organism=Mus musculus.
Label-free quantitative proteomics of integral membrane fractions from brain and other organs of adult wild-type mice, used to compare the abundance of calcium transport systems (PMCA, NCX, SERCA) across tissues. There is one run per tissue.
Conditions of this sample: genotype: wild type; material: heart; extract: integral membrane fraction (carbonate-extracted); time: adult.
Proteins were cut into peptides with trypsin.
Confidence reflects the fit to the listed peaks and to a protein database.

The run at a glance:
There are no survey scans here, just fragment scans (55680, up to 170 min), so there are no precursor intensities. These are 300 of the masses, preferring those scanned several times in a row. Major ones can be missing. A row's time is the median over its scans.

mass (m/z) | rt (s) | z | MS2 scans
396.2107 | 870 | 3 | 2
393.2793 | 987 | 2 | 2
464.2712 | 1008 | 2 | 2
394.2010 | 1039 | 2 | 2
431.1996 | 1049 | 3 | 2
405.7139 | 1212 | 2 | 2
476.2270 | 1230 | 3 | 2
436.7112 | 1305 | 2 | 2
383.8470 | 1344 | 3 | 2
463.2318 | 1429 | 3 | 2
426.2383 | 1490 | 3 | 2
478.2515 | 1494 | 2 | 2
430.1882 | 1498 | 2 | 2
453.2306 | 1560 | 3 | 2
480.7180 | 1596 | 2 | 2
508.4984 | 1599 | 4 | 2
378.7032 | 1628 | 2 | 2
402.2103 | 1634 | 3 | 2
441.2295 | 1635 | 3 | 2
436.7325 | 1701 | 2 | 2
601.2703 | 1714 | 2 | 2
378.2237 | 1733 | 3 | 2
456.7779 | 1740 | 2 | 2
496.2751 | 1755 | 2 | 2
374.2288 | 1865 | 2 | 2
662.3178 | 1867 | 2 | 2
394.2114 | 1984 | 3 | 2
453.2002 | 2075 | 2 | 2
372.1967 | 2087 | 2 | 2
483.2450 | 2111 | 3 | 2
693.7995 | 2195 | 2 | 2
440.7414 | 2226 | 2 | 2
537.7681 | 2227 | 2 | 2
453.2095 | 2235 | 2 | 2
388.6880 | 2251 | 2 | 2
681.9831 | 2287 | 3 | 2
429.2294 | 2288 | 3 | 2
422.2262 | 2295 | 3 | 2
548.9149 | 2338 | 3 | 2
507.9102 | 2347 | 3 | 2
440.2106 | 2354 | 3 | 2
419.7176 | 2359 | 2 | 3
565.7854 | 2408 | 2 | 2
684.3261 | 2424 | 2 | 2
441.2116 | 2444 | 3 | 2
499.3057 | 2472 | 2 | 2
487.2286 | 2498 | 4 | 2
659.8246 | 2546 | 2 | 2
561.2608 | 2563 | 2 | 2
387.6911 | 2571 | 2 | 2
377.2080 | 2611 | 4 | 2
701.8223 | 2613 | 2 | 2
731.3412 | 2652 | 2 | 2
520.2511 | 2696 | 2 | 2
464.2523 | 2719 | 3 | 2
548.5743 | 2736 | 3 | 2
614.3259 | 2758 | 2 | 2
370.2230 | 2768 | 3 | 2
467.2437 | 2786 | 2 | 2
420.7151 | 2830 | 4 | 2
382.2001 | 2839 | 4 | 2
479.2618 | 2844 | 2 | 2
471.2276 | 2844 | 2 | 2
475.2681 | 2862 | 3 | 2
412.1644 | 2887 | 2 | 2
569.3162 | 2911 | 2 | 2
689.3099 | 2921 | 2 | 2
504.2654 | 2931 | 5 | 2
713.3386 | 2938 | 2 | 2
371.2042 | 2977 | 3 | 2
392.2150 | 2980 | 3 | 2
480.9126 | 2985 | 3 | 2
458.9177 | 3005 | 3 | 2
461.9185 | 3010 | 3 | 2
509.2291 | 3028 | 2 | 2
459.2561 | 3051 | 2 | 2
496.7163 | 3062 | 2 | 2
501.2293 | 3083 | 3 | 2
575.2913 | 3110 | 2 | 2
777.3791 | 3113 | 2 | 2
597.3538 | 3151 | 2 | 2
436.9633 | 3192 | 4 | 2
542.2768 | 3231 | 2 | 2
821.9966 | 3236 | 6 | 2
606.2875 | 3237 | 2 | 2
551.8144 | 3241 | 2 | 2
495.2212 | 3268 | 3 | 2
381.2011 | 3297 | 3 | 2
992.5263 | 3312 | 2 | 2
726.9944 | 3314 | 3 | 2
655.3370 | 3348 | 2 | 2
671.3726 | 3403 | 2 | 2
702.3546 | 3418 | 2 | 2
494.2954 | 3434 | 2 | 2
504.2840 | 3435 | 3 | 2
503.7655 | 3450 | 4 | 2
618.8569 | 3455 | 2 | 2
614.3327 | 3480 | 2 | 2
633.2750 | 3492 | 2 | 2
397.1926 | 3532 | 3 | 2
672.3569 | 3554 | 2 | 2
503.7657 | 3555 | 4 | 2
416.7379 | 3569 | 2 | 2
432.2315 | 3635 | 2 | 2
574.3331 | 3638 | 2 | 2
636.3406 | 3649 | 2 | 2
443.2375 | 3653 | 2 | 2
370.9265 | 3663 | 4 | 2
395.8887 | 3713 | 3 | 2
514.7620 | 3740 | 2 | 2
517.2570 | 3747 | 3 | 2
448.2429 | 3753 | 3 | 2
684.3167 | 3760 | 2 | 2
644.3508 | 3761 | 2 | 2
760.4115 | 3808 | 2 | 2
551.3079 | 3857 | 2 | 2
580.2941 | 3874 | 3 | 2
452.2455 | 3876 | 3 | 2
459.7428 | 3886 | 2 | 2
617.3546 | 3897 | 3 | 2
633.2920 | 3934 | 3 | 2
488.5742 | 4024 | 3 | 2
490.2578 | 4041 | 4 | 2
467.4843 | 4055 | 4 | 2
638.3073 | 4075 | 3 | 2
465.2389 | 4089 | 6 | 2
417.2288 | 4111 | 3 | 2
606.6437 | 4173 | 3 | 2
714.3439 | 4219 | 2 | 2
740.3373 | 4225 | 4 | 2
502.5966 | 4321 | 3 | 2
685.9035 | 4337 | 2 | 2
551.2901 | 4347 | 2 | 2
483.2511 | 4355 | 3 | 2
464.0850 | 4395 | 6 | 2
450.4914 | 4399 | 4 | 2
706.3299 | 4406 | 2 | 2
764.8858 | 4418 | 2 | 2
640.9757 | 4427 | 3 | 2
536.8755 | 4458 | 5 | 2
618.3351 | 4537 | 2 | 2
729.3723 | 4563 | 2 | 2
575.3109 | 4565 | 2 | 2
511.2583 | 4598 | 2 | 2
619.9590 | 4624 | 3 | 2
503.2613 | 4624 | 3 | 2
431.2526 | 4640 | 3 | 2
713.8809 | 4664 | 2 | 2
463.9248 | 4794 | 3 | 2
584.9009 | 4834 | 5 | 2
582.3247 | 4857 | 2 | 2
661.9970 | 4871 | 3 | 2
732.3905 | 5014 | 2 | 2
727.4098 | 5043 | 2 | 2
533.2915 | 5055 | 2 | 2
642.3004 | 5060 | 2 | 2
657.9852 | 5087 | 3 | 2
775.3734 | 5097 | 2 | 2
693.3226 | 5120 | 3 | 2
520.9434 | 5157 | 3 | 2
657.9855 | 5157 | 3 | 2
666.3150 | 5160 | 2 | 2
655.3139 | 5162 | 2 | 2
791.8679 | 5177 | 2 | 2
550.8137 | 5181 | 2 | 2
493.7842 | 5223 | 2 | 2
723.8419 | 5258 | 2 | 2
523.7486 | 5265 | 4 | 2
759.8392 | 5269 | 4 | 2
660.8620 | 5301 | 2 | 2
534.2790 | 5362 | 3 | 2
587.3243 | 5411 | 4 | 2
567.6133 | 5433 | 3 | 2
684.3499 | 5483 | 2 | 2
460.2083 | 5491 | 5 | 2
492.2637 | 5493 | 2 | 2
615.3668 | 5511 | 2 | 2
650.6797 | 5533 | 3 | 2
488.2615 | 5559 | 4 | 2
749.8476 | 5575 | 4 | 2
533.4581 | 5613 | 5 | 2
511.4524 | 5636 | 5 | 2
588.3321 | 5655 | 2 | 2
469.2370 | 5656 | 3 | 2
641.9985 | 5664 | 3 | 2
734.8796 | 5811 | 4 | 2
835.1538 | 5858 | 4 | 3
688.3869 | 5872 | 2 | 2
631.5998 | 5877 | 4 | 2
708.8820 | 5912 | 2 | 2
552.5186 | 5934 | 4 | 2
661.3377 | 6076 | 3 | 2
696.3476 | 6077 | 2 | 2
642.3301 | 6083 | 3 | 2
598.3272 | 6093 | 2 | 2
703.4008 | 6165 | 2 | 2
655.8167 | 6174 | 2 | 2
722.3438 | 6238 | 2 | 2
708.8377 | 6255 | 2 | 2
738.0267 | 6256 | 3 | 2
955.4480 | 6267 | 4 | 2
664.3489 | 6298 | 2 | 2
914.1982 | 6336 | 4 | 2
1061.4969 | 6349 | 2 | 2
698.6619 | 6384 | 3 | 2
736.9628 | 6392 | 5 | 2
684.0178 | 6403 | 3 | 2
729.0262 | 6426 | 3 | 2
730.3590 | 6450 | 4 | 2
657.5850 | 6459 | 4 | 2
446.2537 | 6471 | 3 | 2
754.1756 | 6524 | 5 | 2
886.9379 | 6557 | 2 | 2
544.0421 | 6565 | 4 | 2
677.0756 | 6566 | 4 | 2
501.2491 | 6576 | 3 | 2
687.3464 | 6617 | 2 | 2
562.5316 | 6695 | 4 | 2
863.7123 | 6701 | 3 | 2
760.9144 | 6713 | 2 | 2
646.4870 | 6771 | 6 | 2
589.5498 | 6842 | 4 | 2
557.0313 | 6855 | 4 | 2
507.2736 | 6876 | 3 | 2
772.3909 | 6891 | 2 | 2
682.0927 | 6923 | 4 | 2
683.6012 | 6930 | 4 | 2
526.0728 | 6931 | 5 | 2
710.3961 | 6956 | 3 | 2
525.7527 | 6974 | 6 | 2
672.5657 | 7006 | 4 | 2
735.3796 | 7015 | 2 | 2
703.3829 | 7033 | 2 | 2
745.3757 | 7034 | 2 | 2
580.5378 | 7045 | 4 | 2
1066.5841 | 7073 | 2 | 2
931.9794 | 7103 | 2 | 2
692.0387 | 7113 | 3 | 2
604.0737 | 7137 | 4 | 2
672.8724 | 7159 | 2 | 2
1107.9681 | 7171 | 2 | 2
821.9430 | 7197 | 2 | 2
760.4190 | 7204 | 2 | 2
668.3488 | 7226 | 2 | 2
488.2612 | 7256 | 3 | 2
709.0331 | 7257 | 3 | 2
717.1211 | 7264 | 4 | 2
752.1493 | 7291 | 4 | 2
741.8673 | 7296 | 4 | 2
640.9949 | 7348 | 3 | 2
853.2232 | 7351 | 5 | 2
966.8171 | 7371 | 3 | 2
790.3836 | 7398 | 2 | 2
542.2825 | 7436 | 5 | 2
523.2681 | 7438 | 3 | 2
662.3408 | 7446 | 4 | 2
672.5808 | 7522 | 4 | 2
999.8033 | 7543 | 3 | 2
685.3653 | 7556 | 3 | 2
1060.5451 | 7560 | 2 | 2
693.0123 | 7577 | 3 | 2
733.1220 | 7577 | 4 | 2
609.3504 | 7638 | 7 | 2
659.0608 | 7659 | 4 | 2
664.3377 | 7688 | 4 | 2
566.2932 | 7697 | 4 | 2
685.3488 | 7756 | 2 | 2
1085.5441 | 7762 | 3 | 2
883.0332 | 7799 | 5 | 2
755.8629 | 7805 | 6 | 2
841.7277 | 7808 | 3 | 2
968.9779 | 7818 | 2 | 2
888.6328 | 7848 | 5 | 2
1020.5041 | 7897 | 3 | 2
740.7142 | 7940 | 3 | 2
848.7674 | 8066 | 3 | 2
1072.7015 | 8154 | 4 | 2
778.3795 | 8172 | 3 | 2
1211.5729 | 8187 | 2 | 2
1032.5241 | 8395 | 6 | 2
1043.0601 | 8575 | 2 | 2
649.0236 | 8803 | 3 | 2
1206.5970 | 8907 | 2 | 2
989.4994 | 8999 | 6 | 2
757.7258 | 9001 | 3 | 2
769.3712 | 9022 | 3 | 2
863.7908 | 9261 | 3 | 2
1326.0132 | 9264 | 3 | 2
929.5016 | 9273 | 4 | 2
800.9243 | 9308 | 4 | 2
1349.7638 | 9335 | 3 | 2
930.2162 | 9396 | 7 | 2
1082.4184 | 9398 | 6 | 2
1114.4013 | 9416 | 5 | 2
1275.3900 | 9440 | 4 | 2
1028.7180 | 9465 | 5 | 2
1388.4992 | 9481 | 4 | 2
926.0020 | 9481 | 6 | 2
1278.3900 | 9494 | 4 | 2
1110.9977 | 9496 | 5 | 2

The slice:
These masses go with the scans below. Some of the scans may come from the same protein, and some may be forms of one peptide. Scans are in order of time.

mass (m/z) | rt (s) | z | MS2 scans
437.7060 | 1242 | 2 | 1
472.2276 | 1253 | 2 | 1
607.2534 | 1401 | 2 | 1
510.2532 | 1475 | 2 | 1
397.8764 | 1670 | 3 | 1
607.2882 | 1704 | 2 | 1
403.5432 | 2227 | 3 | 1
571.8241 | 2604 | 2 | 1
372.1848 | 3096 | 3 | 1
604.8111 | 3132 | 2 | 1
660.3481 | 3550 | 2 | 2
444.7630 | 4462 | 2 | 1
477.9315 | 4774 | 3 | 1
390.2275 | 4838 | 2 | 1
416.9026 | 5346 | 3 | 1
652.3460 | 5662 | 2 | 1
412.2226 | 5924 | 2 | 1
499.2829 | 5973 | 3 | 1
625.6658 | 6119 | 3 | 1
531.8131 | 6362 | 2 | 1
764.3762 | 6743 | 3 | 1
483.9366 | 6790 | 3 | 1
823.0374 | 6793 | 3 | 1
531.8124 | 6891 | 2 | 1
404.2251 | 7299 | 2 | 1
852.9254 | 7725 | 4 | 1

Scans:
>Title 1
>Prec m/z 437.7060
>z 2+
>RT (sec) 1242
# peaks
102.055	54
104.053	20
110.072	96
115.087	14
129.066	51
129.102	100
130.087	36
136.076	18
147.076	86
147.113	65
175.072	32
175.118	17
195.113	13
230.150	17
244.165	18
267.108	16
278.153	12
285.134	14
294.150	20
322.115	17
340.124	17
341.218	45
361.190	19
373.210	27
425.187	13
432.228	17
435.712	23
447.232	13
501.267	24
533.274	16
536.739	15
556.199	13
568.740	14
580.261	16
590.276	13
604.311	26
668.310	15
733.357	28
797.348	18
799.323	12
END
Peak assignments: immonium E = 102.055 | immonium H = 110.072 | y1-H2O = 129.102 | y1-NH3 = 130.087 | y1 = 147.113 | b2 = 285.134 | y6 = 590.276
Potential peptides:
1. HFGEEAGK | fairly confident

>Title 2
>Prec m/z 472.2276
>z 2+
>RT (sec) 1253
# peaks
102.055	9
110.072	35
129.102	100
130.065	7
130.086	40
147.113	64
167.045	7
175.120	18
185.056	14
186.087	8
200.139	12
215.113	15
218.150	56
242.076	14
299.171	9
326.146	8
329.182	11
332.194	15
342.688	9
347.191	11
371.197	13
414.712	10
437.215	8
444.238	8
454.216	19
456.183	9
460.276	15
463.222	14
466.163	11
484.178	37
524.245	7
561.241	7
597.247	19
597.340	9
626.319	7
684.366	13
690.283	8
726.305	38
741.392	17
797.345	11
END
Peak assignments: immonium E = 102.055 | immonium H = 110.072 | y1-H2O = 129.102 | y1-NH3 = 130.086 | y1 = 147.113 | b2-H2O = 185.056 | y2-H2O = 200.139 | y2 = 218.150 | b3-H2O = 242.076 | y5++ = 299.171 | y3-H2O = 329.182 | y6++ = 342.688 | y3 = 347.191 | y7++ = 371.197 | y8++ = 414.712 | a5 = 456.183 | y4 = 460.276 | precursor-H2O++ = 463.222 | b5-H2O = 466.163 | b5 = 484.178 | y5 = 597.340 | y6 = 684.366 | b7 = 726.305 | y7 = 741.392 | b8 = 797.345
Potential peptides:
1. [Formyl]-SSGSHLEAK | fairly confident

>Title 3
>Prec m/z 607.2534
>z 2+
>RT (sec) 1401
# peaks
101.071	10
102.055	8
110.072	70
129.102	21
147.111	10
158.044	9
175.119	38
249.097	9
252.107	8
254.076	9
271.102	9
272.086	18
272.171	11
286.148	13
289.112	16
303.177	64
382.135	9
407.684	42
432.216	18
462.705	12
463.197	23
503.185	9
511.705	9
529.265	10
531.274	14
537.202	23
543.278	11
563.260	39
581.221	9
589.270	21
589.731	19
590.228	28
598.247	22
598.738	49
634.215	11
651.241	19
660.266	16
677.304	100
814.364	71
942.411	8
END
Peak assignments: immonium Q = 101.071 | immonium E = 102.055 | immonium H = 110.072 | b1 = 158.044 | y1 = 175.119 | internal HN = 252.107 | b2-H2O = 254.076 | b2 = 272.086 | y2-NH3 = 286.148 | y2 = 303.177 | b3-H2O = 382.135 | y6++ = 407.684 | y3 = 432.216 | y7-H2O++ = 462.705 | y7-NH3++ = 463.197 | b4 = 537.202 | y4 = 563.260 | precursor-H2O++ = 598.247 | precursor-NH3++ = 598.738 | b5-NH3 = 634.215 | b5 = 651.241 | y5-NH3 = 660.266 | y5 = 677.304 | y6 = 814.364 | y7 = 942.411
Potential peptides:
1. [Formyl]-ENQHNMEQR | fairly confident

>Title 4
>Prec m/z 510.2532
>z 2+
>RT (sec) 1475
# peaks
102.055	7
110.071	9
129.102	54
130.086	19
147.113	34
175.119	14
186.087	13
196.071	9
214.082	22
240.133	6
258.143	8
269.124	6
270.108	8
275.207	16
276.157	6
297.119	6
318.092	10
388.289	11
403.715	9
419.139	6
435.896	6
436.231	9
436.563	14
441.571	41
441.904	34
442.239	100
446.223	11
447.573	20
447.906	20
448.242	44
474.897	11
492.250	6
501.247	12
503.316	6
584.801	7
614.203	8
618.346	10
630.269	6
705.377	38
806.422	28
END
Peak assignments: y1-H2O = 129.102 | y1-NH3 = 130.086 | y1 = 147.113 | a2 = 186.087 | b2-H2O = 196.071 | b2 = 214.082 | y2 = 275.207 | b3-H2O = 297.119 | internal SDD = 318.092 | y3 = 388.289 | y7++ = 403.715 | internal TSDD = 419.139 | precursor-H2O++ = 501.247 | y4 = 503.316 | b6-H2O = 614.203 | y5 = 618.346 | y6 = 705.377 | y7 = 806.422
Potential peptides:
1. [Formyl]-NATSDDIKK | fairly confident

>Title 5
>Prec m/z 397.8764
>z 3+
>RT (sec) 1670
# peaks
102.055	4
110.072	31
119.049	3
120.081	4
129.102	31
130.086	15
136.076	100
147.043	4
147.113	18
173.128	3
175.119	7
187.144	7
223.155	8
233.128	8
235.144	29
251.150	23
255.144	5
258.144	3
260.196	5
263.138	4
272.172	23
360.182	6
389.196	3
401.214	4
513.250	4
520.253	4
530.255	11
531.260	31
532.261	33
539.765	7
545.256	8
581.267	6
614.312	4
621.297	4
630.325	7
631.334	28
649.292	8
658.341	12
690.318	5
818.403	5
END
Peak assignments: immonium E = 102.055 | immonium H = 110.072 | y1-H2O = 129.102 | y1-NH3 = 130.086 | immonium Y = 136.076 | y1 = 147.113 | y8+++ = 360.182 | b6-NH3++ = 389.196 | y8-NH3++ = 531.260 | y8++ = 539.765 | y5 = 690.318 | y6 = 818.403
Potential peptides:
1. IPYKYEHNK | confident

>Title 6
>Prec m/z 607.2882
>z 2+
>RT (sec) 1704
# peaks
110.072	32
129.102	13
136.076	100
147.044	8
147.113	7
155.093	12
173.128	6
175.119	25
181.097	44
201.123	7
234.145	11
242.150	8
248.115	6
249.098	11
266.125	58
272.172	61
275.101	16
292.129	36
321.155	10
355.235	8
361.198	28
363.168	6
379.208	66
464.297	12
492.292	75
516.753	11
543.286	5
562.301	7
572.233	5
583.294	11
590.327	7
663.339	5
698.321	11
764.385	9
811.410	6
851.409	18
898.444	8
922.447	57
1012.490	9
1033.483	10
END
Peak assignments: y1-H2O = 129.102 | immonium Y = 136.076 | y1 = 147.113 | y2 = 234.145 | b2-NH3 = 275.101 | b2 = 292.129 | b3 = 363.168 | y10-H2O++ = 516.753 | y6 = 663.339 | y7 = 764.385 | y8 = 851.409 | y9 = 922.447 | y10-NH3 = 1033.483
Potential peptides:
1. YQASTS[Formyl]NTVSK | tentative
2. YQASTSNT[Formyl]VSK | doubtful
3. YQAST[Formyl]SNTVSK | doubtful

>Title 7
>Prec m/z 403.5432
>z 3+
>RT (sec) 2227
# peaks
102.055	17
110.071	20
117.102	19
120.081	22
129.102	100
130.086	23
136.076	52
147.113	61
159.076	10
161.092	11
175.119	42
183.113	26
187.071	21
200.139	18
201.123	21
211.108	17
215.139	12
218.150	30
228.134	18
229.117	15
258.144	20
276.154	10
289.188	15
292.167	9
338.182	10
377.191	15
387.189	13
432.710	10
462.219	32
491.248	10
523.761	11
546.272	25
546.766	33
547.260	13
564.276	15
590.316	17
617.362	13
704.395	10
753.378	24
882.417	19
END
Peak assignments: immonium E = 102.055 | y1-H2O = 129.102 | y1-NH3 = 130.086 | immonium Y = 136.076 | y1 = 147.113 | internal GE-CO = 159.076 | internal GE = 187.071 | a2 = 200.139 | internal VE-CO = 201.123 | b2-NH3 = 211.108 | b2 = 228.134 | internal VE = 229.117 | y2-H2O = 258.144 | y2 = 276.154 | internal YK = 292.167 | y6++ = 377.191 | y3-H2O = 387.189 | y7-H2O++ = 432.710 | y4 = 462.219 | y8++ = 491.248 | y9-H2O++ = 546.272 | y9-NH3++ = 546.766 | y5 = 590.316 | y6 = 753.378 | y7 = 882.417
Potential peptides:
1. VQVEYKGET[Formyl]K | fairly confident

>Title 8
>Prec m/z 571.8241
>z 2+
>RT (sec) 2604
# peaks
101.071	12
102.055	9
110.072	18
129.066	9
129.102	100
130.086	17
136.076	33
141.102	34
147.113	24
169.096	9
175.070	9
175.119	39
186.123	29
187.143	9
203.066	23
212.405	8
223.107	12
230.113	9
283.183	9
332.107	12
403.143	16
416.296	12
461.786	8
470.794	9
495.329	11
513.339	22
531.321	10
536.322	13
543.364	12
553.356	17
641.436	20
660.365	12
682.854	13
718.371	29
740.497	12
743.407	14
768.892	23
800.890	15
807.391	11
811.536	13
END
Peak assignments: immonium E = 102.055 | y1-H2O = 129.102 | y1-NH3 = 130.086 | y1 = 147.113 | a2 = 175.070 | b2 = 203.066 | b3 = 332.107 | b4 = 403.143 | y9-H2O++ = 461.786 | y9++ = 470.794 | y5 = 513.339 | y6 = 641.436 | y7 = 740.497 | y8 = 811.536
Potential peptides:
1. SDEAVKPLGVK | confident

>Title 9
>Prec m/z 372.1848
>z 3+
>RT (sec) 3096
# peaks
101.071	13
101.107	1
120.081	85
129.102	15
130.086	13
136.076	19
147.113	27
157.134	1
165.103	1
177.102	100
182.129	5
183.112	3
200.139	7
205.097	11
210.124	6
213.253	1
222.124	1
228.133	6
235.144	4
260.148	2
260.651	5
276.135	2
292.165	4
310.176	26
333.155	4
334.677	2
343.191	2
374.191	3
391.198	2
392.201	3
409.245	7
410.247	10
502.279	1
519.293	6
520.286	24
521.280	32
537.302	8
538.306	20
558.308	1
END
Peak assignments: none made
Potential peptides: unassigned

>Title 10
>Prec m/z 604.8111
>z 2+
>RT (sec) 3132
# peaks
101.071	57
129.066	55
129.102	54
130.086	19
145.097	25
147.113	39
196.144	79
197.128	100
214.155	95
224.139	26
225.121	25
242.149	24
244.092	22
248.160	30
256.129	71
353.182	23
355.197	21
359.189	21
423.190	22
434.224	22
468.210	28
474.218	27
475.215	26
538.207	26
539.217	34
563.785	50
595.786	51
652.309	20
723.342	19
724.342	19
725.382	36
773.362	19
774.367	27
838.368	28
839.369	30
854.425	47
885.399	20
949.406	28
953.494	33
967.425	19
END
Peak assignments: immonium Q = 101.071 | y1-H2O = 129.102 | y1-NH3 = 130.086 | y1 = 147.113 | y2 = 248.160 | b2 = 256.129 | b3 = 355.197 | y3-H2O = 359.189 | y4 = 434.224 | y6 = 725.382 | y7 = 854.425 | y8 = 953.494
Potential peptides:
1. [Formyl]-VQVEYKGETK | fairly confident

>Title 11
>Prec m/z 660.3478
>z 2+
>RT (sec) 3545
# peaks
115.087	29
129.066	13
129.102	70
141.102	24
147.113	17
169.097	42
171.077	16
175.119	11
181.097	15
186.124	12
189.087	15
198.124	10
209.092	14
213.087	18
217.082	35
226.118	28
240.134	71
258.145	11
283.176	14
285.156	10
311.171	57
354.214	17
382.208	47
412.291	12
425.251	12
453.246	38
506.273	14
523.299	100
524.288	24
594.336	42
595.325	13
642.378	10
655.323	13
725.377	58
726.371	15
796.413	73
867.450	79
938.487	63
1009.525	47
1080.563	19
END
Peak assignments: a2 = 115.087 | internal AP-CO = 141.102 | internal AP = 169.097 | y1 = 175.119 | b3 = 240.134 | a4 = 283.176 | internal AAAA = 285.156 | b4 = 311.171 | a5 = 354.214 | b5 = 382.208 | a6 = 425.251 | b6 = 453.246 | b7-H2O = 506.273 | y5 = 523.299 | b7 = 524.288 | y6 = 594.336 | b8 = 595.325 | y7 = 725.377 | y8 = 796.413 | y9 = 867.450 | y10 = 938.487 | y11 = 1009.525 | y12 = 1080.563
Potential peptides:
1. AAPAAAAAMAPPGPR | confident

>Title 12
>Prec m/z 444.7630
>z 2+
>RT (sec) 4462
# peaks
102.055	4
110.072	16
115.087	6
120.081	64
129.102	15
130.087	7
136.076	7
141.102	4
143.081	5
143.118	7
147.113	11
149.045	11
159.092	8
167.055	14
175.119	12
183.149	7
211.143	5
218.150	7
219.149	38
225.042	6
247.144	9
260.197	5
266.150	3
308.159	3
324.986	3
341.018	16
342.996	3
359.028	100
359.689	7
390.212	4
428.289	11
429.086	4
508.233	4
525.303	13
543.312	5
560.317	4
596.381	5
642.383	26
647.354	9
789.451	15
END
Peak assignments: immonium F = 120.081 | y1-H2O = 129.102 | y1-NH3 = 130.087 | y1 = 147.113 | internal PL-CO = 183.149 | internal PL = 211.143 | y2 = 218.150 | a2 = 219.149 | b2 = 247.144 | y4 = 428.289 | y5-H2O = 525.303 | y5 = 543.312 | y6 = 642.383 | y7 = 789.451
Potential peptides:
1. VFVS[Formyl]PLAK | fairly confident

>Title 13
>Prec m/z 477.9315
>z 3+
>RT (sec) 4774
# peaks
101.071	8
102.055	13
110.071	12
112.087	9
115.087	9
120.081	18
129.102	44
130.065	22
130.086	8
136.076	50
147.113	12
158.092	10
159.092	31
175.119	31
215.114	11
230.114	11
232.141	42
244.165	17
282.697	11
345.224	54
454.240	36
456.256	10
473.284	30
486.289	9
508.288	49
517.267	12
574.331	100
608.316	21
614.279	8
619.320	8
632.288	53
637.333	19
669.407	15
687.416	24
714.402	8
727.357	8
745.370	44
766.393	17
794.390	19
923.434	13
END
Peak assignments: immonium Q = 101.071 | immonium E = 102.055 | immonium R-NH3 = 112.087 | y1-NH3 = 158.092 | y1 = 175.119 | y2-NH3 = 215.114 | internal TQ = 230.114 | y2 = 232.141 | y3 = 345.224 | y4-NH3 = 456.256 | y4 = 473.284 | b5 = 517.267 | y5 = 574.331 | b6-H2O = 614.279 | b6 = 632.288 | y6-H2O = 669.407 | y6 = 687.416 | b7-H2O = 727.357 | b7 = 745.370
Potential peptides:
1. KETSADILTQIGR | confident

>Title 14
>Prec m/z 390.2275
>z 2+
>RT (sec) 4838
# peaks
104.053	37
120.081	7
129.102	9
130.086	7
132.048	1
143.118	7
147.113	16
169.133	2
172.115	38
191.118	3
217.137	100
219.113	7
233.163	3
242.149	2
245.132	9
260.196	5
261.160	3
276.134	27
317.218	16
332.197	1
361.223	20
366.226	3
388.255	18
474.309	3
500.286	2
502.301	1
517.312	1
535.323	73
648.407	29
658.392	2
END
Peak assignments: immonium M = 104.053 | immonium F = 120.081 | y1-H2O = 129.102 | y1-NH3 = 130.086 | y1 = 147.113 | internal FA-CO = 191.118 | a2 = 217.137 | internal FA = 219.113 | internal IF-CO = 233.163 | internal AGI = 242.149 | b2 = 245.132 | y2 = 260.196 | internal IF = 261.160 | internal FAG = 276.134 | y3 = 317.218 | internal IFA = 332.197 | y4 = 388.255 | y5 = 535.323 | y6 = 648.407
Potential peptides:
1. MIFAGIK | confident

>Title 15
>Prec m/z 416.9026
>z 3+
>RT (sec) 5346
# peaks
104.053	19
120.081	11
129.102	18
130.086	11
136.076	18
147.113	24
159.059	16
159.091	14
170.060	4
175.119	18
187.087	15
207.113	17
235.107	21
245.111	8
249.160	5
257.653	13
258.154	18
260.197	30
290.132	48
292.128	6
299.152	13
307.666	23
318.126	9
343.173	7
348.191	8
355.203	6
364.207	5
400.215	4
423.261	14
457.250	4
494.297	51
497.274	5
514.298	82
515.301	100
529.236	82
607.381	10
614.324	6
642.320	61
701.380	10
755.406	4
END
Peak assignments: y1-H2O = 129.102 | y1-NH3 = 130.086 | immonium Y = 136.076 | y1 = 147.113 | y2 = 260.197 | b3 = 343.173 | internal IAY = 348.191 | y3 = 423.261 | y4 = 494.297 | b5 = 529.236 | y5 = 607.381 | a6 = 614.324 | b6 = 642.320 | b7 = 755.406
Potential peptides:
1. GERADLIAYLK | confident

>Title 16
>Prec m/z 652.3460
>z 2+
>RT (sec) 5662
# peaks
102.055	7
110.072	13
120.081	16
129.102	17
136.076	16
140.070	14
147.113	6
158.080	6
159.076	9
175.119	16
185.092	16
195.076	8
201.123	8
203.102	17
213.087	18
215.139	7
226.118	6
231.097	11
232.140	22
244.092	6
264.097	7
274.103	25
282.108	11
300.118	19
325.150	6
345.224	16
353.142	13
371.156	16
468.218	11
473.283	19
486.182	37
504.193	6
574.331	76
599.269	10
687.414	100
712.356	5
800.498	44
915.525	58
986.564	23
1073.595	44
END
Compared with scan 13, the neutral mass is about 128.10 Da lighter. Shared peaks include scan 13's y1, y2, y3, y4, y5 and y6. Shifted by that mass: that scan's b6 to 504.193 (b5 here).
Peak assignments: a1 = 102.055 | internal SA = 159.076 | y1 = 175.119 | a2 = 203.102 | b2-H2O = 213.087 | internal LT = 215.139 | b2 = 231.097 | y2 = 232.140 | internal SAD = 274.103 | b3-H2O = 300.118 | y3 = 345.224 | b4-H2O = 371.156 | y4 = 473.283 | b5-H2O = 486.182 | b5 = 504.193 | y5 = 574.331 | b6-H2O = 599.269 | y6 = 687.414 | b7-H2O = 712.356 | y7 = 800.498 | y8 = 915.525 | y9 = 986.564 | y10 = 1073.595
Potential peptides:
1. ETSADILTQIGR | confident

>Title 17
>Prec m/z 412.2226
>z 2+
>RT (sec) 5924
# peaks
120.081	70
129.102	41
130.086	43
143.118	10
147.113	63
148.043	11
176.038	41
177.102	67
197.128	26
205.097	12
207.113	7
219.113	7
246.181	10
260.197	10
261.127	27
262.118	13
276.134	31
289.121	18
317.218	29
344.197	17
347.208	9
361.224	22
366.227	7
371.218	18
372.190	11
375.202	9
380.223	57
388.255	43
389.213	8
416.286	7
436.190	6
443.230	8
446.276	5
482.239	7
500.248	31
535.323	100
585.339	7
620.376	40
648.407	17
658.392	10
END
Compared with scan 14, the neutral mass is about 43.99 Da heavier. Recurring here: scan 14's y1, y2, y3, y4, y5 and y6. Moved by the same mass: that scan's b2 to 289.121.
Peak assignments: immonium F = 120.081 | y1-H2O = 129.102 | y1-NH3 = 130.086 | y1 = 147.113 | a1 = 148.043 | b1 = 176.038 | internal FA = 219.113 | y2 = 260.197 | a2 = 261.127 | internal FAG = 276.134 | b2 = 289.121 | y3 = 317.218 | b3-CH4SO = 372.190 | precursor-CH4SO++ = 380.223 | y4 = 388.255 | b3 = 436.190 | b4-CH4SO = 443.230 | b5-CH4SO = 500.248 | y5 = 535.323 | y6 = 648.407
Potential peptides:
1. [Formyl]-M[Oxidation]IFAGIK | fairly confident

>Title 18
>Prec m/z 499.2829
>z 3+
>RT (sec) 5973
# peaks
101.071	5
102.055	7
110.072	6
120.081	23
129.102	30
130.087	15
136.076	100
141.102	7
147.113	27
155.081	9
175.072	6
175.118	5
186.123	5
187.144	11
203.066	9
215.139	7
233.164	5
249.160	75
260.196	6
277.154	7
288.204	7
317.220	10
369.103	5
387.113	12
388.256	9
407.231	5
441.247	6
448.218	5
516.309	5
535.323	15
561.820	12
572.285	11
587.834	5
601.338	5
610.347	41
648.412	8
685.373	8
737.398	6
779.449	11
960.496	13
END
Compared with scan 14, this peptide measures about 716.39 Da heavier. The peaks in common include that scan's y1, y2, y3, y4, y5 and y6.
Peak assignments: immonium F = 120.081 | y1-H2O = 129.102 | y1-NH3 = 130.087 | immonium Y = 136.076 | y1 = 147.113 | internal PG = 155.081 | a2 = 249.160 | y2 = 260.196 | b2 = 277.154 | y3 = 317.220 | y4 = 388.256 | y11+++ = 407.231 | internal PGTK[Carbamidomethyl] = 441.247 | y5 = 535.323 | y10++ = 561.820 | internal PGTK[Carbamidomethyl]M = 572.285 | y11-H2O++ = 601.338 | y11++ = 610.347 | y6 = 648.412 | internal PGTK[Carbamidomethyl]MI = 685.373 | y7 = 779.449
Potential peptides:
1. YIPGTK[Carbamidomethyl]MIFAGIK | leaning

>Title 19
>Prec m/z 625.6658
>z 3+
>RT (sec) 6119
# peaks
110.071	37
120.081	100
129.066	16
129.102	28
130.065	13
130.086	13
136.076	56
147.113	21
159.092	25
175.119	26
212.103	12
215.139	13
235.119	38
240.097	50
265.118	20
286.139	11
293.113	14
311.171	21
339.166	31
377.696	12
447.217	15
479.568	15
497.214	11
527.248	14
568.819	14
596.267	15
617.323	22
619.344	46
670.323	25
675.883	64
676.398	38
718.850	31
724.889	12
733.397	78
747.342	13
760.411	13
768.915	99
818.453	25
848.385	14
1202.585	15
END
Peak assignments: immonium H = 110.071 | y1 = 175.119 | a2 = 212.103 | internal LT = 215.139 | b2 = 240.097 | internal VAD = 286.139 | a3 = 311.171 | b3 = 339.166 | y9++ = 568.819 | y10++ = 619.344 | y11++ = 675.883 | y12-NH3++ = 724.889 | y12++ = 733.397 | y13-NH3++ = 760.411 | y13++ = 768.915 | y14++ = 818.453
Potential peptides:
1. [Gln->pyro-Glu]-QQVADLTAQLHELNRR | fairly confident

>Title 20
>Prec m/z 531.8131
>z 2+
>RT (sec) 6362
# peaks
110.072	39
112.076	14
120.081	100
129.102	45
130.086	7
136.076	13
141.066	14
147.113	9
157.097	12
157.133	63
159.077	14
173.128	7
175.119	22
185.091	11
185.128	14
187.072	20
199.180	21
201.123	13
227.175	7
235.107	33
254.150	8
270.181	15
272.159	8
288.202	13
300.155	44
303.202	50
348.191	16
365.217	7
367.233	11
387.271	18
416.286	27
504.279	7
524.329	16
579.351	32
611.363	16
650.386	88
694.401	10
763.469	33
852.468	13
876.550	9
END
Peak assignments: y1-H2O = 129.102 | y1-NH3 = 130.086 | immonium Y = 136.076 | y1 = 147.113 | a2 = 159.077 | b2 = 187.072 | a3 = 272.159 | b3 = 300.155 | y2 = 303.202 | internal IAY = 348.191 | y3 = 416.286 | internal AYLK[Formyl] = 504.279 | y4 = 579.351 | y5 = 650.386 | y6 = 763.469 | y7 = 876.550
Potential peptides:
1. ADLIAYLK[Formyl]K | fairly confident

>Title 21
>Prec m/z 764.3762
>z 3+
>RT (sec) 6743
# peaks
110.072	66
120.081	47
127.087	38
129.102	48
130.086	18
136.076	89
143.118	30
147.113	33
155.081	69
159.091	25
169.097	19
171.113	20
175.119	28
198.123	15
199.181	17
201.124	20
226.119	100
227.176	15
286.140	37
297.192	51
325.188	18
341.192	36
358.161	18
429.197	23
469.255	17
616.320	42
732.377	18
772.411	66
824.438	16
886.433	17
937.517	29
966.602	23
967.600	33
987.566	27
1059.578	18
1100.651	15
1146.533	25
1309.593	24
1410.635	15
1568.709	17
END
Peak assignments: immonium H = 110.072 | immonium F = 120.081 | a2 = 127.087 | y1-H2O = 129.102 | y1-NH3 = 130.086 | immonium Y = 136.076 | internal AV-CO = 143.118 | y1 = 147.113 | b2 = 155.081 | internal PA = 169.097 | internal AV = 171.113 | a3 = 198.123 | b3 = 226.119 | internal GID = 286.140 | a4 = 297.192 | b4 = 325.188 | y3 = 341.192 | y4 = 469.255 | y5 = 616.320 | y7 = 772.411 | y10 = 1146.533 | y11 = 1309.593 | y12 = 1410.635 | y14 = 1568.709
Potential peptides:
1. GPAVGIDLGTTYS[Formyl]C[Carbamidomethyl]VGVFQHGK | fairly confident

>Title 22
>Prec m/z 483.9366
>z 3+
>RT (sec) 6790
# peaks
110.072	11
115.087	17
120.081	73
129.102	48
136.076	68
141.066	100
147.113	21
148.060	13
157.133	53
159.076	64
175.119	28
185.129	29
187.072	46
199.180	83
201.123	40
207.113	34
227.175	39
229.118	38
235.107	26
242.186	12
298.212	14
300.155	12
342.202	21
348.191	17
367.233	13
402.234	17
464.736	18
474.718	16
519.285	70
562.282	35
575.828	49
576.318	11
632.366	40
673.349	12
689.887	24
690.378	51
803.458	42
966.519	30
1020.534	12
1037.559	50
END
Against scan 20, the neutral mass is about 387.18 Da heavier. Recurring here: that scan's b2 and b3. Moved by the same mass: scan 20's y2 to 690.378 (y6 here), y3 to 803.458 (y7 here), y4 to 966.519 (y8 here), y5 to 1037.559 (y9 here).
Peak assignments: immonium Y = 136.076 | y1 = 148.060 | internal IA-CO = 157.133 | a2 = 159.076 | internal IA = 185.129 | b2 = 187.072 | internal LI-CO = 199.180 | internal DL-CO = 201.123 | internal AY-CO = 207.113 | internal LI = 227.175 | internal DL = 229.118 | internal AY = 235.107 | internal LK = 242.186 | internal LIA = 298.212 | b3 = 300.155 | internal DLI = 342.202 | internal IAY = 348.191 | y7++ = 402.234 | y9++ = 519.285 | y5 = 562.282 | y10++ = 575.828 | y11++ = 632.366 | y6-NH3 = 673.349 | y12++ = 689.887 | y6 = 690.378 | y7 = 803.458 | y8 = 966.519 | y9-NH3 = 1020.534 | y9 = 1037.559
Potential peptides:
1. ADLIAYLKKATNE | confident

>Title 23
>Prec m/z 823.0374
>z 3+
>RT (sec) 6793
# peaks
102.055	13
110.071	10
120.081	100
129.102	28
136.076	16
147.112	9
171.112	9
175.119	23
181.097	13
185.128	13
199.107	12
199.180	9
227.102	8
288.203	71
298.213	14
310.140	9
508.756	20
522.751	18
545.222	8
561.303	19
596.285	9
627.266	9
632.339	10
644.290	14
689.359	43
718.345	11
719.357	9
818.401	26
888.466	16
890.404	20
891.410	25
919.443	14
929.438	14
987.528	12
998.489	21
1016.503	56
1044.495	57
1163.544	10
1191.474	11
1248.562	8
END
Peak assignments: none made
Potential peptides: no reliable match

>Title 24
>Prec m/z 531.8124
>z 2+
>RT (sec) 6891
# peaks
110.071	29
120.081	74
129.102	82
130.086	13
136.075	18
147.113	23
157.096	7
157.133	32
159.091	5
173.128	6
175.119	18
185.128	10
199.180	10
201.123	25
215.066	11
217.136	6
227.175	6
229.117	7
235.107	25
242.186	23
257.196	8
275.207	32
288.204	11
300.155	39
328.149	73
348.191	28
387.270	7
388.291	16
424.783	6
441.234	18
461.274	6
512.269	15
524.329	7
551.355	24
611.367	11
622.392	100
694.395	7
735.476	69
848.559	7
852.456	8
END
Peak assignments: y1-H2O = 129.102 | y1-NH3 = 130.086 | immonium Y = 136.075 | y1 = 147.113 | internal IA-CO = 157.133 | internal IA = 185.128 | internal LI-CO = 199.180 | internal DL-CO = 201.123 | b2 = 215.066 | internal LI = 227.175 | internal DL = 229.117 | internal AY = 235.107 | internal LK = 242.186 | y2-H2O = 257.196 | y2 = 275.207 | a3 = 300.155 | b3 = 328.149 | internal IAY = 348.191 | y3 = 388.291 | y7++ = 424.783 | b4 = 441.234 | internal LIAY = 461.274 | b5 = 512.269 | y4 = 551.355 | y5 = 622.392 | y6 = 735.476 | y7 = 848.559
Potential peptides:
1. [Formyl]-ADLIAYLKK | fairly confident

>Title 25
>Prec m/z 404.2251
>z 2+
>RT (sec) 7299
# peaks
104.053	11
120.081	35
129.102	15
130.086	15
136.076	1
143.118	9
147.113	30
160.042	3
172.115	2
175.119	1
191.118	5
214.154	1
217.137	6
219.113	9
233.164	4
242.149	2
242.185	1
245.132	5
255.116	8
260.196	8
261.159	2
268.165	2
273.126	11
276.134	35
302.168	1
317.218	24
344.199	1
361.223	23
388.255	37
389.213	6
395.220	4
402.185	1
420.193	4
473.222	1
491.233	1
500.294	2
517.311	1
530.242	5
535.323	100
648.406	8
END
Against scan 17, the neutral mass is about 16.00 Da lighter. Recurring here: that scan's y1, y2, y3, y4, y5 and y6. Moved by the same mass: that scan's b1 to 160.042, b2 to 273.126, b3 to 420.193.
Peak assignments: immonium M = 104.053 | immonium F = 120.081 | y1-H2O = 129.102 | y1-NH3 = 130.086 | y1 = 147.113 | b1 = 160.042 | internal FA-CO = 191.118 | internal FA = 219.113 | internal IF-CO = 233.164 | internal AGI = 242.149 | y2-H2O = 242.185 | a2 = 245.132 | b2-H2O = 255.116 | y2 = 260.196 | internal IF = 261.159 | y5++ = 268.165 | b2 = 273.126 | internal FAG = 276.134 | y3 = 317.218 | y4 = 388.255 | precursor-H2O++ = 395.220 | b3-H2O = 402.185 | b3 = 420.193 | b4-H2O = 473.222 | b4 = 491.233 | b5-H2O = 530.242 | y5 = 535.323 | y6 = 648.406
Potential peptides:
1. [Formyl]-MIFAGIK | leaning

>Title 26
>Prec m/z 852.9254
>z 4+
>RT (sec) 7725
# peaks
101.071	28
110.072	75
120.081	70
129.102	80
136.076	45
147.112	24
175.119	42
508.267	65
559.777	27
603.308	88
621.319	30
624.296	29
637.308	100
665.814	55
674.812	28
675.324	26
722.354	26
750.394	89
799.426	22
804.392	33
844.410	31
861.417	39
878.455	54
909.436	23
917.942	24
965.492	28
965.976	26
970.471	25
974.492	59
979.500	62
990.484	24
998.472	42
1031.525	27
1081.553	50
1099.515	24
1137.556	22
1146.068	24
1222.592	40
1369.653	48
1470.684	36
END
Peak assignments: none made
Potential peptides: unknown

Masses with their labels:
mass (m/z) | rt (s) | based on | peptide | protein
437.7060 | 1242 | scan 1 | HFGEEAGK | Daam1
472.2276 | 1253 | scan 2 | [Formyl]-SSGSHLEAK | Tmem109
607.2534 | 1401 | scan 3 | [Formyl]-ENQHNMEQR | Cavin2
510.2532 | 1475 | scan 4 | [Formyl]-NATSDDIKK | Dnajc5
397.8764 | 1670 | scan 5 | IPYKYEHNK | Gnaq
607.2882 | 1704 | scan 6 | YQASTS[Formyl]NTVSK (site uncertain) | Cavin2
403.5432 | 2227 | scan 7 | VQVEYKGET[Formyl]K | Hspa8
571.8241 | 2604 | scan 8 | SDEAVKPLGVK | Fasn
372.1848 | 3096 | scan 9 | unknown | -
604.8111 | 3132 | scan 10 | [Formyl]-VQVEYKGETK | Hspa8
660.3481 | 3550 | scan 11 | AAPAAAAAMAPPGPR | Dlat
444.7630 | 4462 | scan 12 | VFVS[Formyl]PLAK | Dlat
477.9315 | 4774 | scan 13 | KETSADILTQIGR | Tmem109
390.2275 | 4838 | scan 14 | MIFAGIK | Cycs (or a close relative)
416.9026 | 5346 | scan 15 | GERADLIAYLK | Cycs
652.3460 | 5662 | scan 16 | ETSADILTQIGR | Tmem109
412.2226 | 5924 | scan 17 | [Formyl]-M[Oxidation]IFAGIK | Cycs (or a close relative)
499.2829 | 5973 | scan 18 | YIPGTK[Carbamidomethyl]MIFAGIK (uncertain) | Cycs (or a close relative), if the peptide is right
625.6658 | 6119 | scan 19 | [Gln->pyro-Glu]-QQVADLTAQLHELNRR | Daam1
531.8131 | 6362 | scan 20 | ADLIAYLK[Formyl]K | Cycs
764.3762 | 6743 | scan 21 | GPAVGIDLGTTYS[Formyl]C[Carbamidomethyl]VGVFQHGK | Hspa8
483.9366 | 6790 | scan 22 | ADLIAYLKKATNE | Cycs
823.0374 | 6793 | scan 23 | unknown | -
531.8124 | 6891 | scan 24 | [Formyl]-ADLIAYLKK | Cycs
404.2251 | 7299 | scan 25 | [Formyl]-MIFAGIK (uncertain) | Cycs (or a close relative), if the peptide is right
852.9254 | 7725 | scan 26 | unknown | -

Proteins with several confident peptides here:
- Scans 1 and 19: 2 peptides of Disheveled-associated activator of morphogenesis 1 (Daam1, Q8BPM0). These scans cover residues 506-521 and 958-965 of its 1077 residues.
- Scans 2, 13 and 16: 3 peptides of Voltage-gated monoatomic cation channel TMEM109 (Tmem109, Q3UBX0). These scans cover residues 47-59 and 207-215 of its 243 residues.
- Scans 3 and 6: 2 peptides of Caveolae-associated protein 2 (Cavin2, Q63918). These scans cover residues 74-82 and 103-113 of its 418 residues.
- Scans 7, 10 and 21: 2 peptides of Heat shock cognate 71 kDa protein (Hspa8, P63017). These scans cover residues 4-25 and 103-112 of its 646 residues.
- Scans 11 and 12: 2 peptides of Dihydrolipoyllysine-residue acetyltransferase component of pyruvate dehydrogenase complex, mitochondrial (Dlat, Q8BMF4). These scans cover residues 350-357 and 392-406 of its 642 residues.
- Scans 14, 15, 17, 20, 22 and 24: 4 peptides of Cytochrome c, somatic (Cycs, P62897). These scans cover residues 81-87 and 90-105 of its 105 residues. 1 of the peptides could also come from a close relative. Scans 18 and 25 may belong here too.